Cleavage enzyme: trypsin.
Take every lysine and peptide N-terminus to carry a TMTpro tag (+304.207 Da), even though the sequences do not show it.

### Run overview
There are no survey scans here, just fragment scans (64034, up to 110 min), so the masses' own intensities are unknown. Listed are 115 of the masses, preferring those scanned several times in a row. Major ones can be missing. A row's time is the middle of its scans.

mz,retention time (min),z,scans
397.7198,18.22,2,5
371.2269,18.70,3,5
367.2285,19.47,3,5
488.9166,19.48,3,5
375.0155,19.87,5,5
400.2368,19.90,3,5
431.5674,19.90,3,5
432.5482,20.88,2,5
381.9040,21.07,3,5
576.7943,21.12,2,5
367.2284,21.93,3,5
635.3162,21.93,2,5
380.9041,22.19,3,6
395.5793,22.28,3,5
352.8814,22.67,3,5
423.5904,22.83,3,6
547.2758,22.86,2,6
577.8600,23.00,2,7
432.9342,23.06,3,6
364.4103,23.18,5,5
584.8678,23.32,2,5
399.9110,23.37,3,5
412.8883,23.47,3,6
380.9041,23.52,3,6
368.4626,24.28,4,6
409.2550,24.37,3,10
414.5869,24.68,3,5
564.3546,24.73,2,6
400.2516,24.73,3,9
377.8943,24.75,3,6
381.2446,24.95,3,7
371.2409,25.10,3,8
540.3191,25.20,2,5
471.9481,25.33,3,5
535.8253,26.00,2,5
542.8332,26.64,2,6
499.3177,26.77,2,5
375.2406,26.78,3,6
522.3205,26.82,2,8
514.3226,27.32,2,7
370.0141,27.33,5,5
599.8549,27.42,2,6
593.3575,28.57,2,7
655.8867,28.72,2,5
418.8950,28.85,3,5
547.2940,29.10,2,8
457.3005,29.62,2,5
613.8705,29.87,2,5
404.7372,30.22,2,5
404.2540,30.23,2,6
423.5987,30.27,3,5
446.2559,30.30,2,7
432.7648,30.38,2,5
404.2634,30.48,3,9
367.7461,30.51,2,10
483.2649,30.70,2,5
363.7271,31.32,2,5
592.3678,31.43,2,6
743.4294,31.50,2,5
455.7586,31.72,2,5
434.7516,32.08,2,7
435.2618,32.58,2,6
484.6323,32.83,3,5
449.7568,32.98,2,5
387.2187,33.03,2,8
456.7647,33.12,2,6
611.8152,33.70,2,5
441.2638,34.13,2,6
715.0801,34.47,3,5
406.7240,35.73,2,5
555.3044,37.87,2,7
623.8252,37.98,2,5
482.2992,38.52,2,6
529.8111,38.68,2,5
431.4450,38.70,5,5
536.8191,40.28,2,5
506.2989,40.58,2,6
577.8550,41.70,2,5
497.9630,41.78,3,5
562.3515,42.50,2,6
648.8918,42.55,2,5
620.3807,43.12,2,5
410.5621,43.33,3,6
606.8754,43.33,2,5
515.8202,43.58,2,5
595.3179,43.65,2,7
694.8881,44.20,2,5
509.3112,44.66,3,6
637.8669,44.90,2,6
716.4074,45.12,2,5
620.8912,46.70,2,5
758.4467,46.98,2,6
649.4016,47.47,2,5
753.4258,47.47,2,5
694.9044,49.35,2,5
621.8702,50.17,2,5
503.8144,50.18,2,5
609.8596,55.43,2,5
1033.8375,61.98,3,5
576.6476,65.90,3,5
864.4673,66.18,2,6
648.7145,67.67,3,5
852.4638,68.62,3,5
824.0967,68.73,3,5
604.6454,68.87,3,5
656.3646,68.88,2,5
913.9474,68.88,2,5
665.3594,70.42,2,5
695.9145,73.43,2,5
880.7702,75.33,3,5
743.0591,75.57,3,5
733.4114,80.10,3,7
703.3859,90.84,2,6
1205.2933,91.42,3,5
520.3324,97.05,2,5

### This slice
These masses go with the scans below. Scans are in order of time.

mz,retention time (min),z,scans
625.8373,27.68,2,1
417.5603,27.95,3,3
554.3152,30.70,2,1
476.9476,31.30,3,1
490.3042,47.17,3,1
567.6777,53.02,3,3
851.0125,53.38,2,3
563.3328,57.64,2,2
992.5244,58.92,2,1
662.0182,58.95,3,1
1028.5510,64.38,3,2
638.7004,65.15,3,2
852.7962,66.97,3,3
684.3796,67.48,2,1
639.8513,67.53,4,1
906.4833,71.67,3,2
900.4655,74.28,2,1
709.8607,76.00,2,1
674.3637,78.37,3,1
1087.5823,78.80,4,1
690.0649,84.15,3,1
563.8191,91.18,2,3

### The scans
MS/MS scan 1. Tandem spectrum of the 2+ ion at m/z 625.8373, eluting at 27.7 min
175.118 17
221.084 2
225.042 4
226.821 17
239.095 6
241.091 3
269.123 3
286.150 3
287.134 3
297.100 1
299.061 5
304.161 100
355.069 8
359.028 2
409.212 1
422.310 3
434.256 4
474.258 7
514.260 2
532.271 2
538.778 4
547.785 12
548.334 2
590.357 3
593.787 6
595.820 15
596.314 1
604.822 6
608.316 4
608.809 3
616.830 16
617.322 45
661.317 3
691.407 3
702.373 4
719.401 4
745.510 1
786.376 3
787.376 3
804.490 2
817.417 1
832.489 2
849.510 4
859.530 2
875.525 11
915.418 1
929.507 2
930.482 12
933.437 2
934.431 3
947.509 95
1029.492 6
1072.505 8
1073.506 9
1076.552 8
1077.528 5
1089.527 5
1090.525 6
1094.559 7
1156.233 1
Ion assignments: 175.118 -> y1; 286.150 -> y2-H2O; 287.134 -> y2-NH3; 304.161 -> y2; 409.212 -> y6^2; 434.256 -> b1; 474.258 -> b5^2; 514.260 -> y4-H2O; 532.271 -> y4; 538.778 -> b6^2; 590.357 -> b2; 616.830 -> prec-H2O^2; 617.322 -> prec-NH3^2; 661.317 -> y5; 691.407 -> a3; 702.373 -> b3-NH3; 719.401 -> b3; 804.490 -> a4; 817.417 -> y6; 832.489 -> b4; 929.507 -> b5-H2O; 930.482 -> b5-NH3; 947.509 -> b5; 1076.552 -> b6
Ranking: {"ERELDER": "98%"}

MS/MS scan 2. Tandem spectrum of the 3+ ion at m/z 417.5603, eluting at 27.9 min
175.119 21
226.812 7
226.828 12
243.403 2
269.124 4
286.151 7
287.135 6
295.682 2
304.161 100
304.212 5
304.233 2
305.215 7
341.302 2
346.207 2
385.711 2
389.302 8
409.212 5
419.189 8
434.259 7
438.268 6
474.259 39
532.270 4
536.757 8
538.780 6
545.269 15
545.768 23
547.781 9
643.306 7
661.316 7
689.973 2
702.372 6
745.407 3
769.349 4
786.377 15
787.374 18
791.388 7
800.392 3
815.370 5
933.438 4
The same neutral mass as scan 1, at another charge and at about the same time. Shared peaks include that scan's b1, b5^2, b6^2, y1, y2, y4, y5 and y6^2.
Ion assignments: 175.119 -> y1; 286.151 -> y2-H2O; 287.135 -> y2-NH3; 295.682 -> b2^2; 304.161 -> y2; 305.215 -> whole tag; 409.212 -> y6^2; 419.189 -> y3; 434.259 -> b1; 474.259 -> b5^2; 532.270 -> y4; 538.780 -> b6^2; 643.306 -> y5-H2O; 661.316 -> y5; 702.372 -> b3-NH3; 800.392 -> y6-NH3
Ranking: {"ERELDER": "99%"}

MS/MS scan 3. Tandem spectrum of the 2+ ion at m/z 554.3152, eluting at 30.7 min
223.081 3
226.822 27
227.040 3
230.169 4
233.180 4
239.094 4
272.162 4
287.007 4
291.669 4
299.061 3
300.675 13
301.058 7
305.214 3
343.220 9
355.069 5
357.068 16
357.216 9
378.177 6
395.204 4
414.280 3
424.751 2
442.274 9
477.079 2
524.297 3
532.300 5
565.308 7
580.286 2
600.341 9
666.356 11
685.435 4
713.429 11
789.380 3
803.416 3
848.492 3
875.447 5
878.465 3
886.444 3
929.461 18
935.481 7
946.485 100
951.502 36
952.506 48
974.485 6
Ion assignments: 305.214 -> whole tag; 357.216 -> b4^2; 378.177 -> y3-NH3; 395.204 -> y3; 414.280 -> a1; 442.274 -> b1; 565.308 -> y5; 600.341 -> b3; 666.356 -> y6; 685.435 -> a4; 713.429 -> b4
Ranking: {"HTGLYGR": "95%"}

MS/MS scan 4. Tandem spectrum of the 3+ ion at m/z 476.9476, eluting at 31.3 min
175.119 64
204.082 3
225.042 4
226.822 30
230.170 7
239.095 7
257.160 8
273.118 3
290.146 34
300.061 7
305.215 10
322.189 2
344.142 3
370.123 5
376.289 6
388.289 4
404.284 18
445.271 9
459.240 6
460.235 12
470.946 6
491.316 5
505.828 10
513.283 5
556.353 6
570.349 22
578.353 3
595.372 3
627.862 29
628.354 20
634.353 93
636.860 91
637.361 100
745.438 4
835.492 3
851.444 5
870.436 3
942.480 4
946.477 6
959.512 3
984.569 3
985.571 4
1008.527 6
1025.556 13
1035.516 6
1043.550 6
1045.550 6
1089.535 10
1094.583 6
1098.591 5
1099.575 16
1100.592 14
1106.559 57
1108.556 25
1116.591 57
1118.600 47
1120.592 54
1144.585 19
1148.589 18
Ion assignments: 175.119 -> y1; 273.118 -> y2-NH3; 290.146 -> y2; 305.215 -> whole tag; 376.289 -> a1; 404.284 -> b1; 470.946 -> prec-H2O^3; 491.316 -> b2; 505.828 -> b4^2; 513.283 -> y6^2; 570.349 -> b5^2; 578.353 -> b3; 627.862 -> b6^2; 1008.527 -> y6-NH3; 1025.556 -> y6
Ranking: {"VSSKEDR": "99%"}

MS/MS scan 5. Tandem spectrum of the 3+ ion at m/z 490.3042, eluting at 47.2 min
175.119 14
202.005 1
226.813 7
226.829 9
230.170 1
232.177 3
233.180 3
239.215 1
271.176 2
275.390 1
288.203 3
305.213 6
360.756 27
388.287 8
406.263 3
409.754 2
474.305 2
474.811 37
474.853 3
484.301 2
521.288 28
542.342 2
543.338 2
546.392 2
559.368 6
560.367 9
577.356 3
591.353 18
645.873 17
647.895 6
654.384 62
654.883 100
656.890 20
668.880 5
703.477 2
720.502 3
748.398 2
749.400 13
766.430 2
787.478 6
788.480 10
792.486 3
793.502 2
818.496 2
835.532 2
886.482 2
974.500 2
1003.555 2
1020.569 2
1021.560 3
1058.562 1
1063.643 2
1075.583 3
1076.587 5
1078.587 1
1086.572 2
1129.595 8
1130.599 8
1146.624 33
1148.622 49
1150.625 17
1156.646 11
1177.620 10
Ion assignments: 175.119 -> y1; 271.176 -> y2-NH3; 288.203 -> y2; 305.213 -> whole tag; 360.756 -> y3^2; 406.263 -> b1; 409.754 -> y4-NH3^2; 474.811 -> y5^2; 484.301 -> prec-H2O^3; 521.288 -> b2; 591.353 -> b5^2; 647.895 -> b6^2; 703.477 -> y3-NH3; 720.502 -> y3; 749.400 -> b4; 835.532 -> y4; 1063.643 -> y6
Ranking: {"TDIDKIR": "99%"}

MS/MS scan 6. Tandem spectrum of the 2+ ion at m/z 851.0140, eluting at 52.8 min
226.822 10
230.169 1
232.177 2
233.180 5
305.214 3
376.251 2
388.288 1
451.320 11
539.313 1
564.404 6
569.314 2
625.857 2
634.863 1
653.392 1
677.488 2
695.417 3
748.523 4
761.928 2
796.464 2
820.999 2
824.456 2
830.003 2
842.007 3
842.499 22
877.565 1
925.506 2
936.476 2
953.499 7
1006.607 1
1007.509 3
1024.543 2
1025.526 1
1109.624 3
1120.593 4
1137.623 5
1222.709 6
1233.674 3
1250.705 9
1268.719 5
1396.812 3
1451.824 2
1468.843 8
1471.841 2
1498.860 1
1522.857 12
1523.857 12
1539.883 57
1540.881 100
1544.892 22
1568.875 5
Ion assignments: 305.214 -> whole tag; 376.251 -> b1; 451.320 -> y1; 539.313 -> b2; 564.404 -> y2; 569.314 -> b7^2; 625.857 -> b8^2; 677.488 -> y3; 695.417 -> b3; 748.523 -> y4; 796.464 -> a4; 824.456 -> b4; 842.007 -> prec-H2O^2; 842.499 -> prec-NH3^2; 877.565 -> y5; 925.506 -> a5; 936.476 -> b5-NH3; 953.499 -> b5; 1006.607 -> y6; 1007.509 -> b6-NH3; 1024.543 -> b6; 1109.624 -> a7; 1120.593 -> b7-NH3; 1137.623 -> b7; 1222.709 -> a8; 1233.674 -> b8-NH3; 1250.705 -> b8
Ranking: {"AYREEAIIK": "99%"}

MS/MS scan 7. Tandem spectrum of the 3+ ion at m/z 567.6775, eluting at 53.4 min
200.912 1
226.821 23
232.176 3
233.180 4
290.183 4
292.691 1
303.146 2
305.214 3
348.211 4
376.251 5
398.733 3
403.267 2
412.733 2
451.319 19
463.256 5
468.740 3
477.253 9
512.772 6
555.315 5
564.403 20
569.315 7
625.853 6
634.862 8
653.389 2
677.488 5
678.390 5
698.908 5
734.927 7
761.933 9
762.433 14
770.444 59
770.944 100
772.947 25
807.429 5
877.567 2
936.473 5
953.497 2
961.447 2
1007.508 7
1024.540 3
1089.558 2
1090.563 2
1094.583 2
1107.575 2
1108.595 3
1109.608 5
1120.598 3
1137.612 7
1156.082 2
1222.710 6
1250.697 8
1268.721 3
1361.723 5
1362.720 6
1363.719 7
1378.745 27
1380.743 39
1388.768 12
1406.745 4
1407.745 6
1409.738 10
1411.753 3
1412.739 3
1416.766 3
Same neutral mass as scan 6, in a different charge state. Recurring here: that scan's b7, b7^2, b8, b8^2, y1, y2, y3 and y5.
Ion assignments: 305.214 -> whole tag; 348.211 -> b3^2; 376.251 -> b1; 412.733 -> b4^2; 451.319 -> y1; 468.740 -> b5-NH3^2; 477.253 -> b5^2; 512.772 -> b6^2; 564.403 -> y2; 569.315 -> b7^2; 625.853 -> b8^2; 677.488 -> y3; 678.390 -> b3-NH3; 807.429 -> b4-NH3; 877.567 -> y5; 936.473 -> b5-NH3; 953.497 -> b5; 1007.508 -> b6-NH3; 1024.540 -> b6; 1120.598 -> b7-NH3; 1137.612 -> b7; 1222.710 -> a8; 1250.697 -> b8
Ranking: {"AYREEAIIK": "99%"}

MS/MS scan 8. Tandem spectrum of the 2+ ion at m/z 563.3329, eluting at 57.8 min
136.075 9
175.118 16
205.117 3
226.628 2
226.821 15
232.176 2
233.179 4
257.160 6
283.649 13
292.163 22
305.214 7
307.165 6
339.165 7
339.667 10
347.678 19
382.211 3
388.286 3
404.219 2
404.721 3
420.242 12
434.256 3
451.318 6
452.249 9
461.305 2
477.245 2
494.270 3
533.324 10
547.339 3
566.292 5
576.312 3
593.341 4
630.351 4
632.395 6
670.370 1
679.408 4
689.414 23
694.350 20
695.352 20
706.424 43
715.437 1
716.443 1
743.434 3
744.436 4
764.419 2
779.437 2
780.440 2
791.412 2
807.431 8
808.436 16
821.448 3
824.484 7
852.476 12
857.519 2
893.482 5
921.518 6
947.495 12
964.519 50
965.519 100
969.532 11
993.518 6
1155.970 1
Ion assignments: 136.075 -> imm(Y); 175.118 -> y1; 257.160 -> y2-NH3; 305.214 -> whole tag; 420.242 -> b1; 477.245 -> y4-NH3; 494.270 -> y4; 533.324 -> b2; 576.312 -> y5-NH3; 593.341 -> y5; 632.395 -> b3; 689.414 -> b4; 706.424 -> y6; 824.484 -> a5; 852.476 -> b5
Ranking: {"DIVGYVR": "99%"}

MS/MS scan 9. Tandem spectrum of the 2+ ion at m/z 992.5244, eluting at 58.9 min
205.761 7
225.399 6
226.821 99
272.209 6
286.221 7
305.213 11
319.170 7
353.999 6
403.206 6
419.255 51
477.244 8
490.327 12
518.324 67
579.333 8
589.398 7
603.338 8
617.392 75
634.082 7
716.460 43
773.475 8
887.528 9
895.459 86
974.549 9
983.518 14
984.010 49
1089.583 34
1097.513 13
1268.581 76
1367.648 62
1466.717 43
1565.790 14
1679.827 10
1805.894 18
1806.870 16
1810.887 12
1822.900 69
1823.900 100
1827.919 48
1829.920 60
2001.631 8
Ion assignments: 305.213 -> whole tag; 319.170 -> y3; 419.255 -> b1; 477.244 -> y5; 490.327 -> a2; 518.324 -> b2; 589.398 -> a3; 617.392 -> b3; 716.460 -> b4; 773.475 -> b5; 887.528 -> b6; 895.459 -> y9; 974.549 -> b7; 983.518 -> prec-H2O^2; 984.010 -> prec-NH3^2; 1089.583 -> b8; 1097.513 -> y11; 1268.581 -> y13; 1367.648 -> y14; 1466.717 -> y15; 1565.790 -> y16
Ranking: {"NVVVGNSDYAALSAGSR": "99%"}

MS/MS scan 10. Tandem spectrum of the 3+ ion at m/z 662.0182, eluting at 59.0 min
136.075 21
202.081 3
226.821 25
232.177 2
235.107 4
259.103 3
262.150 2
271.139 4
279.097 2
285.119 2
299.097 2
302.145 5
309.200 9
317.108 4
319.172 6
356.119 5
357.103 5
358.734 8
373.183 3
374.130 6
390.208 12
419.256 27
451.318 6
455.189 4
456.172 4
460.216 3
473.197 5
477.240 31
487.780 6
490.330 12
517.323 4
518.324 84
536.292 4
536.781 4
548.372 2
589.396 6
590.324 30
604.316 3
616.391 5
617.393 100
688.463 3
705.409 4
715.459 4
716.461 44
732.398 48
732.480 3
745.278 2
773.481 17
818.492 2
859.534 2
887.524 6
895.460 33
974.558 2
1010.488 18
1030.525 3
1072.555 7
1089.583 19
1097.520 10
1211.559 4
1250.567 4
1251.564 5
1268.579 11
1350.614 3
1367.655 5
The same neutral mass as scan 9, in a different charge state and at about the same time. Recurring here: scan 9's b7, b8, y3, y5, y9, y11, y13 and y14.
Ion assignments: 136.075 -> imm(Y); 202.081 -> int. NS; 235.107 -> int. YA; 259.103 -> int. GNS; 262.150 -> y2; 271.139 -> int. VGN; 279.097 -> int. DY; 299.097 -> int. NSD-H2O; 302.145 -> y3-NH3; 317.108 -> int. NSD; 319.172 -> y3; 373.183 -> y4-NH3; 374.130 -> int. GNSD; 390.208 -> y4; 419.256 -> b1; 460.216 -> y5-NH3; 477.240 -> y5; 490.330 -> a2; 518.324 -> b2; 589.396 -> a3; 590.324 -> y6; 617.393 -> b3; 688.463 -> a4; 716.461 -> b4; 732.398 -> y8; 773.481 -> b5; 859.534 -> a6; 887.524 -> b6; 895.460 -> y9; 974.558 -> b7; 1010.488 -> y10; 1072.555 -> b8-NH3; 1089.583 -> b8; 1097.520 -> y11; 1211.559 -> y12; 1250.567 -> y13-H2O; 1251.564 -> y13-NH3; 1268.579 -> y13; 1350.614 -> y14-NH3; 1367.655 -> y14
Ranking: {"NVVVGNSDYAALSAGSR": "99%"}

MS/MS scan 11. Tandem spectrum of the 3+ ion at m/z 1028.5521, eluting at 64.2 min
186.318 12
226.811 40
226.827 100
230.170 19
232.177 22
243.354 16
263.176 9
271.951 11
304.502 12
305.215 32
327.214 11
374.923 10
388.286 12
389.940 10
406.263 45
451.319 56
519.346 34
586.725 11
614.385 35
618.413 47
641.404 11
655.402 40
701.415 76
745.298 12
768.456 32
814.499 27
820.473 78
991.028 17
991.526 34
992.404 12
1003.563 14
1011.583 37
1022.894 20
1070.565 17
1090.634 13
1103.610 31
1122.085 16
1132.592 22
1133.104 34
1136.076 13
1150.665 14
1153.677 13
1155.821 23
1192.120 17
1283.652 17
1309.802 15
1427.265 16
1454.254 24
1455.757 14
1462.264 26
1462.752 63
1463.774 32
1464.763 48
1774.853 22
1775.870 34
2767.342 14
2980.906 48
Ion assignments: 305.215 -> whole tag; 406.263 -> b1; 451.319 -> y1; 519.346 -> b2; 614.385 -> y2; 618.413 -> b3; 655.402 -> b7^2; 701.415 -> y3; 768.456 -> b9^2; 814.499 -> y4; 820.473 -> b5; 991.028 -> b13^2; 991.526 -> b13^2 iso1; 1103.610 -> y7; 1132.592 -> y15^2; 1192.120 -> b17^2; 1309.802 -> b7; 1774.853 -> y13; 1775.870 -> y13 iso1
Ranking: {"TIVSDGKPQ[+0.9840]TDNDTGMISYK": "80%", "TIVSDGKPQTDN[+0.9840]DTGMISYK": "15%"}
The doubt is over which residue is modified.

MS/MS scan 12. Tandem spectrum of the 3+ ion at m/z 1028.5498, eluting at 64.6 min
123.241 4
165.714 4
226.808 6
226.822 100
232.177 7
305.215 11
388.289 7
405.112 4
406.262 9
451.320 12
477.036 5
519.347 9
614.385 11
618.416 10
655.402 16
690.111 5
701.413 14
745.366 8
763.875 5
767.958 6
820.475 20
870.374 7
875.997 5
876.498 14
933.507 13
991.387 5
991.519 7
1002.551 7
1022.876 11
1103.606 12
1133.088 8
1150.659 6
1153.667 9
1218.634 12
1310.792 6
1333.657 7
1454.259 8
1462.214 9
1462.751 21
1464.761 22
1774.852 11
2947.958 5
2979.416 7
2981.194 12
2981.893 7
Ion assignments: 305.215 -> whole tag; 406.262 -> b1; 451.320 -> y1; 519.347 -> b2; 614.385 -> y2; 618.416 -> b3; 655.402 -> b7^2; 701.413 -> y3; 767.958 -> b9^2; 820.475 -> b5; 875.997 -> b11^2; 933.507 -> b12^2; 1022.876 -> prec-NH3^3; 1103.606 -> y7; 1218.634 -> y8; 1333.657 -> y9; 1774.852 -> y13
Ranking: {"TIVSDGKPQTDN[+0.9840]DTGMISYK": "99%"}

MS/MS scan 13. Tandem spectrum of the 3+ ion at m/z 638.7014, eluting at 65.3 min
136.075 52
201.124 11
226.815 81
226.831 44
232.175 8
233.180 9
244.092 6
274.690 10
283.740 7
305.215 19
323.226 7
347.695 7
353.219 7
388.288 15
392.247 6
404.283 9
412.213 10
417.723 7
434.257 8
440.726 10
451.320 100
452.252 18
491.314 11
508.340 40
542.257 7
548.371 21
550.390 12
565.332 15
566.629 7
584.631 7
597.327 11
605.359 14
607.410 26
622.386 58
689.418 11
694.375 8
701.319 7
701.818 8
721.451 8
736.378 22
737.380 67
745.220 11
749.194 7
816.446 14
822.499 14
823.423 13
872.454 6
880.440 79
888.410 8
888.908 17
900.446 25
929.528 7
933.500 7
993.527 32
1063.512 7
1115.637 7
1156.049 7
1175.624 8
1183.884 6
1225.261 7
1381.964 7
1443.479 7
Ion assignments: 305.215 -> whole tag; 451.320 -> y1; 452.252 -> b1; 491.314 -> y2-NH3; 508.340 -> y2; 565.332 -> b2; 605.359 -> y3-NH3; 622.386 -> y3; 694.375 -> b3; 721.451 -> y4; 816.446 -> b5-CH4SO; 822.499 -> y5; 823.423 -> b4; 880.440 -> b5; 929.528 -> b6-CH4SO; 993.527 -> b6; 1175.624 -> b8-H2O
Ranking: {"M[+15.9949]IEEGLVTVNGK": "99%"}

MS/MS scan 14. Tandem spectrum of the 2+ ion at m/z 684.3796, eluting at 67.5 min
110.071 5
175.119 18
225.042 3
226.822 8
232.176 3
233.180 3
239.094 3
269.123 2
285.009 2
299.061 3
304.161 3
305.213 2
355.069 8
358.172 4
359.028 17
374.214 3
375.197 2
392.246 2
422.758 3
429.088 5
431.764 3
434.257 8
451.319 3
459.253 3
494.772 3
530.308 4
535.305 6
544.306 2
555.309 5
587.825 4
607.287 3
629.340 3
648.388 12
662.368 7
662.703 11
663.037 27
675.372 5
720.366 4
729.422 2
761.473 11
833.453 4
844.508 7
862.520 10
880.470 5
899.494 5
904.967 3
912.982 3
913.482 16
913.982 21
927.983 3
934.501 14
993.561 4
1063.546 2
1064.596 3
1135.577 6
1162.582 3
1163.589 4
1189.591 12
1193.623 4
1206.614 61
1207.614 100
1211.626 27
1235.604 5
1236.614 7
Ion assignments: 175.119 -> y1; 304.161 -> y2; 305.213 -> whole tag; 358.172 -> y3-NH3; 375.197 -> y3; 434.257 -> b1; 535.305 -> b2; 607.287 -> y5; 648.388 -> b3; 675.372 -> prec-H2O^2; 720.366 -> y6; 761.473 -> b4; 833.453 -> y7; 844.508 -> b5-H2O; 862.520 -> b5; 934.501 -> y8; 993.561 -> b6; 1064.596 -> b7
Ranking: {"ETLLTMAER": "99%"}

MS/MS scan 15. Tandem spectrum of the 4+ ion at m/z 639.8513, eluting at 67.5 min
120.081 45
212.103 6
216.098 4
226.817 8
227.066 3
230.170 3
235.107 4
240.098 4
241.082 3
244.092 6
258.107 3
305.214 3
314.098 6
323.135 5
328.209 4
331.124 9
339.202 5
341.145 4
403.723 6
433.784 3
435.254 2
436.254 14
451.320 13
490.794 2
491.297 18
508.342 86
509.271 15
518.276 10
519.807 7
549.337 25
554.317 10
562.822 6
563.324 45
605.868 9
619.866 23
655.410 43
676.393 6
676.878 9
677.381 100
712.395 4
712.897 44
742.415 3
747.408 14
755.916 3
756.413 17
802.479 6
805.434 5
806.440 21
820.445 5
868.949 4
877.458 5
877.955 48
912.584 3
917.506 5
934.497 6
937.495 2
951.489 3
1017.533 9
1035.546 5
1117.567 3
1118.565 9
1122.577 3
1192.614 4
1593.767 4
Ion assignments: 120.081 -> imm(F); 216.098 -> int. SQ; 244.092 -> int. QD; 305.214 -> whole tag; 328.209 -> y3^2; 331.124 -> int. SQD; 433.784 -> b2^2; 451.320 -> y1; 491.297 -> b3^2; 508.342 -> y2; 519.807 -> b4^2; 554.317 -> b5-H2O^2; 563.324 -> b5^2; 619.866 -> b6^2; 655.410 -> y3; 677.381 -> b7^2; 712.897 -> b8^2; 747.408 -> b9-H2O^2; 756.413 -> b9^2; 802.479 -> y4; 820.445 -> b10^2; 868.949 -> b11-H2O^2; 877.955 -> b11^2; 917.506 -> y5; 951.489 -> b12^2
Ranking: {"KEDGSIDASQDFFGK": "99%"}

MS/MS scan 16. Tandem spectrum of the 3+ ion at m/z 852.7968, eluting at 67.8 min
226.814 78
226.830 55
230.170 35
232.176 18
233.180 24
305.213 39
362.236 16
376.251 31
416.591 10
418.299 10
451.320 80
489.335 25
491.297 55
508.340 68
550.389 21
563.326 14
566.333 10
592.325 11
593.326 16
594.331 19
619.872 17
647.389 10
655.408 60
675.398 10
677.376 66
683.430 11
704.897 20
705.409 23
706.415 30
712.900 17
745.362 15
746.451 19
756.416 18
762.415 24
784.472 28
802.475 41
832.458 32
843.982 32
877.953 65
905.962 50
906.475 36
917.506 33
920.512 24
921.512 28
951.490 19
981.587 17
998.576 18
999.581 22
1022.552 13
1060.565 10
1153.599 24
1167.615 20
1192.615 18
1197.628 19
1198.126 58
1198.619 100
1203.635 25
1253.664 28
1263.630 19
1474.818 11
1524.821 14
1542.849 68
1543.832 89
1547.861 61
The same neutral mass as scan 15, at another charge and at about the same time. Recurring here: that scan's b9^2, b11^2, b12^2, y1, y2, y3, y4 and y5.
Ion assignments: 305.213 -> whole tag; 451.320 -> y1; 491.297 -> b3^2; 508.340 -> y2; 563.326 -> b5^2; 619.872 -> b6^2; 655.408 -> y3; 677.376 -> b7^2; 712.900 -> b8^2; 756.416 -> b9^2; 784.472 -> y4-H2O; 802.475 -> y4; 877.953 -> b11^2; 917.506 -> y5; 951.490 -> b12^2; 981.587 -> b3; 1203.635 -> y8
Ranking: {"KEDGSIDASQDFFGK": "99%"}

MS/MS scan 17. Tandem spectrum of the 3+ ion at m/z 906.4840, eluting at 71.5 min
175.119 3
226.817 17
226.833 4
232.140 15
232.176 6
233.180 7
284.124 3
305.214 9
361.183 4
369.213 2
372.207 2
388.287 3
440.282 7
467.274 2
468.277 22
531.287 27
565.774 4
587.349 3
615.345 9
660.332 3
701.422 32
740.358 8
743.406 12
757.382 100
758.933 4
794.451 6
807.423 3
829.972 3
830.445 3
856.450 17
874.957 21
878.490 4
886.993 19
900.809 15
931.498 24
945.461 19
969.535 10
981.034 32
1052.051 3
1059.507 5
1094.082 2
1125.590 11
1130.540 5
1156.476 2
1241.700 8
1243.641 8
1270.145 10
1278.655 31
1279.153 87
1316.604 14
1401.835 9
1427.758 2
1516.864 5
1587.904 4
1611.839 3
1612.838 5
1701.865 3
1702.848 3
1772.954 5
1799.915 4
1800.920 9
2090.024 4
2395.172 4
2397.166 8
Ion assignments: 175.119 -> y1; 232.140 -> y2; 284.124 -> int. PEG; 305.214 -> whole tag; 361.183 -> y3; 440.282 -> a1; 468.277 -> b1; 531.287 -> y5; 587.349 -> a2; 615.345 -> b2; 660.332 -> y6; 701.422 -> y10^2; 740.358 -> y7-NH3; 743.406 -> b3; 757.382 -> y7; 758.933 -> y11^2; 794.451 -> y12^2; 829.972 -> y13^2; 856.450 -> y8; 874.957 -> b10^2; 886.993 -> y14^2; 900.809 -> prec-NH3^3; 931.498 -> b11^2; 945.461 -> b5; 969.535 -> y9; 981.034 -> b12^2; 1052.051 -> y17^2; 1059.507 -> b6; 1094.082 -> b14^2; 1125.590 -> y18^2; 1130.540 -> b7; 1316.604 -> b9; 1401.835 -> y10; 1516.864 -> y11; 1587.904 -> y12
Ranking: {"YFQSDNAADKLVPEGIEGR": "99%"}

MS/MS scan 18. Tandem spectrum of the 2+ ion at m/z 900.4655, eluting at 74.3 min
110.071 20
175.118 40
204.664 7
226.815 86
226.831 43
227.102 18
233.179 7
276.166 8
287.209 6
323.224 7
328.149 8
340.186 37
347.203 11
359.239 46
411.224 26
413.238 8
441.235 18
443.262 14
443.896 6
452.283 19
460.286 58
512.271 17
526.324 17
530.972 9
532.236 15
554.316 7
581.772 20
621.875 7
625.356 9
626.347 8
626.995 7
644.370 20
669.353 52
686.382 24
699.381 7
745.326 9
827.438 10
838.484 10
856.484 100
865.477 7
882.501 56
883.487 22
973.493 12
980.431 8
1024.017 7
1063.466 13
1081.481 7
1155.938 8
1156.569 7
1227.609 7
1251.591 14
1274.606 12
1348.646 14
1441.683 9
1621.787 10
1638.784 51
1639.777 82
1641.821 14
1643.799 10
Ion assignments: 175.118 -> y1; 359.239 -> y3; 452.283 -> b1; 644.370 -> y6; 699.381 -> b3; 827.438 -> b4; 973.493 -> y9; 1156.569 -> b7; 1227.609 -> b8; 1274.606 -> y11-NH3; 1348.646 -> y12; 1441.683 -> b10
Ranking: {"FGW[+3.9949]QAEEAVDIAR": "90%"}

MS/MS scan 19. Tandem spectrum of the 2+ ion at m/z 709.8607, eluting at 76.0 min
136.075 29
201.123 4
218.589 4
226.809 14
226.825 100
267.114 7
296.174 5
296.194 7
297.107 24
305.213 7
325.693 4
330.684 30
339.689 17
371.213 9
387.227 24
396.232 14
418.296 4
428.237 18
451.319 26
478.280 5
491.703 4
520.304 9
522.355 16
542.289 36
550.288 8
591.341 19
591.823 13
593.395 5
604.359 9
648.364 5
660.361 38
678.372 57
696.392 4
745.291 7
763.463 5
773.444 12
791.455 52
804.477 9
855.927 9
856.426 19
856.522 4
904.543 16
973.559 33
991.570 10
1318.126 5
Ion assignments: 136.075 -> imm(Y); 297.107 -> y2; 305.213 -> whole tag; 520.304 -> b2; 591.341 -> b3; 660.361 -> b4-H2O; 678.372 -> b4; 763.463 -> a5; 773.444 -> b5-H2O; 791.455 -> b5; 904.543 -> b6; 973.559 -> b7-H2O; 991.570 -> b7
Ranking: {"SQASLLSMYD": "99%"}

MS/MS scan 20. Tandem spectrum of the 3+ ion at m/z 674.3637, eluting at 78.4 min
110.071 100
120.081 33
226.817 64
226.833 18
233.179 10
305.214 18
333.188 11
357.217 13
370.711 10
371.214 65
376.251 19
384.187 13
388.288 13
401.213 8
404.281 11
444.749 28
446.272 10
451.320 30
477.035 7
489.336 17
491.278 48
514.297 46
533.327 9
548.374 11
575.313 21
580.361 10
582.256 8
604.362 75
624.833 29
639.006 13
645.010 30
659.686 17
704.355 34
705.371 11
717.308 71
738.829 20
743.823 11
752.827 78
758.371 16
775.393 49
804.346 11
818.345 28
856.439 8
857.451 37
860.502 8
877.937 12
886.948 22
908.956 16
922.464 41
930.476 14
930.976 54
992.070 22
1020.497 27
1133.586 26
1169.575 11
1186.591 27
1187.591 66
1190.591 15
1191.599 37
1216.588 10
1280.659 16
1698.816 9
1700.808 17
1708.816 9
Ion assignments: 110.071 -> imm(H); 120.081 -> imm(F); 305.214 -> whole tag; 371.214 -> b4^2; 376.251 -> b1; 384.187 -> y3-NH3; 401.213 -> y3; 444.749 -> b5^2; 491.278 -> b2; 514.297 -> y4; 604.362 -> b3; 758.371 -> y6; 1020.497 -> y8; 1133.586 -> y9; 1280.659 -> y10
Ranking: {"ADLHFLYVEDIPER": "90%"}

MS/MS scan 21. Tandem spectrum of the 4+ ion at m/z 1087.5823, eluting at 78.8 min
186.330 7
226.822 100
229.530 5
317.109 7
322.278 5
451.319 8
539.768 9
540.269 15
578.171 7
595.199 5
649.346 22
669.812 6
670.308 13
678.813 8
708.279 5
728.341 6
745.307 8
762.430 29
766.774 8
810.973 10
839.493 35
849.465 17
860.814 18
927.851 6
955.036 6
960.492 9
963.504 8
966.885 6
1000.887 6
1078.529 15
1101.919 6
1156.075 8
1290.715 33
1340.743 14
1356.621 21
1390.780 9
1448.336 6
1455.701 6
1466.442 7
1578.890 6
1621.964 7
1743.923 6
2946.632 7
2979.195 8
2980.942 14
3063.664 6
Ion assignments: none
Ranking: unknown

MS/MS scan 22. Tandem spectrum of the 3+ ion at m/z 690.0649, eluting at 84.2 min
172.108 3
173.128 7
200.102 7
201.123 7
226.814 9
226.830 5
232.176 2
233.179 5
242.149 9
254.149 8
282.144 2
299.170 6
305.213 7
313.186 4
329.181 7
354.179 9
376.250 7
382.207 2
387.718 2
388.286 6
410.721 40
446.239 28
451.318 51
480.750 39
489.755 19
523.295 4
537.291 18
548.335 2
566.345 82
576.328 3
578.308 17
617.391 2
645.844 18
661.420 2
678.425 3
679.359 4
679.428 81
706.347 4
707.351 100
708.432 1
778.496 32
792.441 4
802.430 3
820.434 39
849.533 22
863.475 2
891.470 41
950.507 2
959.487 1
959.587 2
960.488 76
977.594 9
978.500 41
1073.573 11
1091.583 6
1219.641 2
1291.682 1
Ion assignments: 172.108 -> int. QA-CO; 173.128 -> int. SI-CO; 200.102 -> int. QA; 201.123 -> int. SI; 242.149 -> int. IQ; 299.170 -> int. QAV; 305.213 -> whole tag; 313.186 -> int. IQA; 329.181 -> int. SIQ; 376.250 -> b1; 451.318 -> y1; 548.335 -> y2-H2O; 566.345 -> y2; 578.308 -> b3; 661.420 -> y3-H2O; 679.359 -> a4; 679.428 -> y3; 707.351 -> b4; 778.496 -> y4; 792.441 -> a5; 802.430 -> b5-H2O; 820.434 -> b5; 849.533 -> y5; 863.475 -> a6; 891.470 -> b6; 950.507 -> a7; 959.587 -> y6-H2O; 960.488 -> b7-H2O; 977.594 -> y6; 978.500 -> b7; 1073.573 -> b8-H2O; 1091.583 -> b8; 1219.641 -> b9
Ranking: {"ASDELASIQAVIDK": "99%"}

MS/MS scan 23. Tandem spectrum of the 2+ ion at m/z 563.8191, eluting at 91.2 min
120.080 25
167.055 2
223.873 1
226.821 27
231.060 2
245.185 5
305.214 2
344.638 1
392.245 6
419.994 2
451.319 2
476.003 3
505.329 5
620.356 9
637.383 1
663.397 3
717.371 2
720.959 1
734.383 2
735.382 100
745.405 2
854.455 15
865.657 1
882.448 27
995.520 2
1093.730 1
Ion assignments: 120.080 -> imm(F); 231.060 -> int. DD; 245.185 -> y2; 305.214 -> whole tag; 392.245 -> b1; 505.329 -> b2; 620.356 -> b3; 717.371 -> b4-H2O; 735.382 -> b4; 854.455 -> a5; 882.448 -> b5
Ranking: {"SLDDFLI": "98%"}

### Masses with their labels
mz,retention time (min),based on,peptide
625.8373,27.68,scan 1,ERELDER
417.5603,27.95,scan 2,ERELDER
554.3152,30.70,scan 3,HTGLYGR
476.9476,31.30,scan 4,VSSKEDR
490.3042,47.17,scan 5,TDIDKIR
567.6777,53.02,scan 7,AYREEAIIK
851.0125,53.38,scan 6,AYREEAIIK
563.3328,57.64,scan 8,DIVGYVR
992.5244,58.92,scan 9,NVVVGNSDYAALSAGSR
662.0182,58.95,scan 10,NVVVGNSDYAALSAGSR
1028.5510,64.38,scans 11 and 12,TIVSDGKPQTDN[+0.9840]DTGMISYK
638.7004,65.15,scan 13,M[+15.9949]IEEGLVTVNGK
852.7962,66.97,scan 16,KEDGSIDASQDFFGK
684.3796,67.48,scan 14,ETLLTMAER
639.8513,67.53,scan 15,KEDGSIDASQDFFGK
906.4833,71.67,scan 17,YFQSDNAADKLVPEGIEGR
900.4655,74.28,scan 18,FGW[+3.9949]QAEEAVDIAR
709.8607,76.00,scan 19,SQASLLSMYD
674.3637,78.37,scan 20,ADLHFLYVEDIPER
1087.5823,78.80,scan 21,unknown
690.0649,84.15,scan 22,ASDELASIQAVIDK
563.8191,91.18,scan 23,SLDDFLI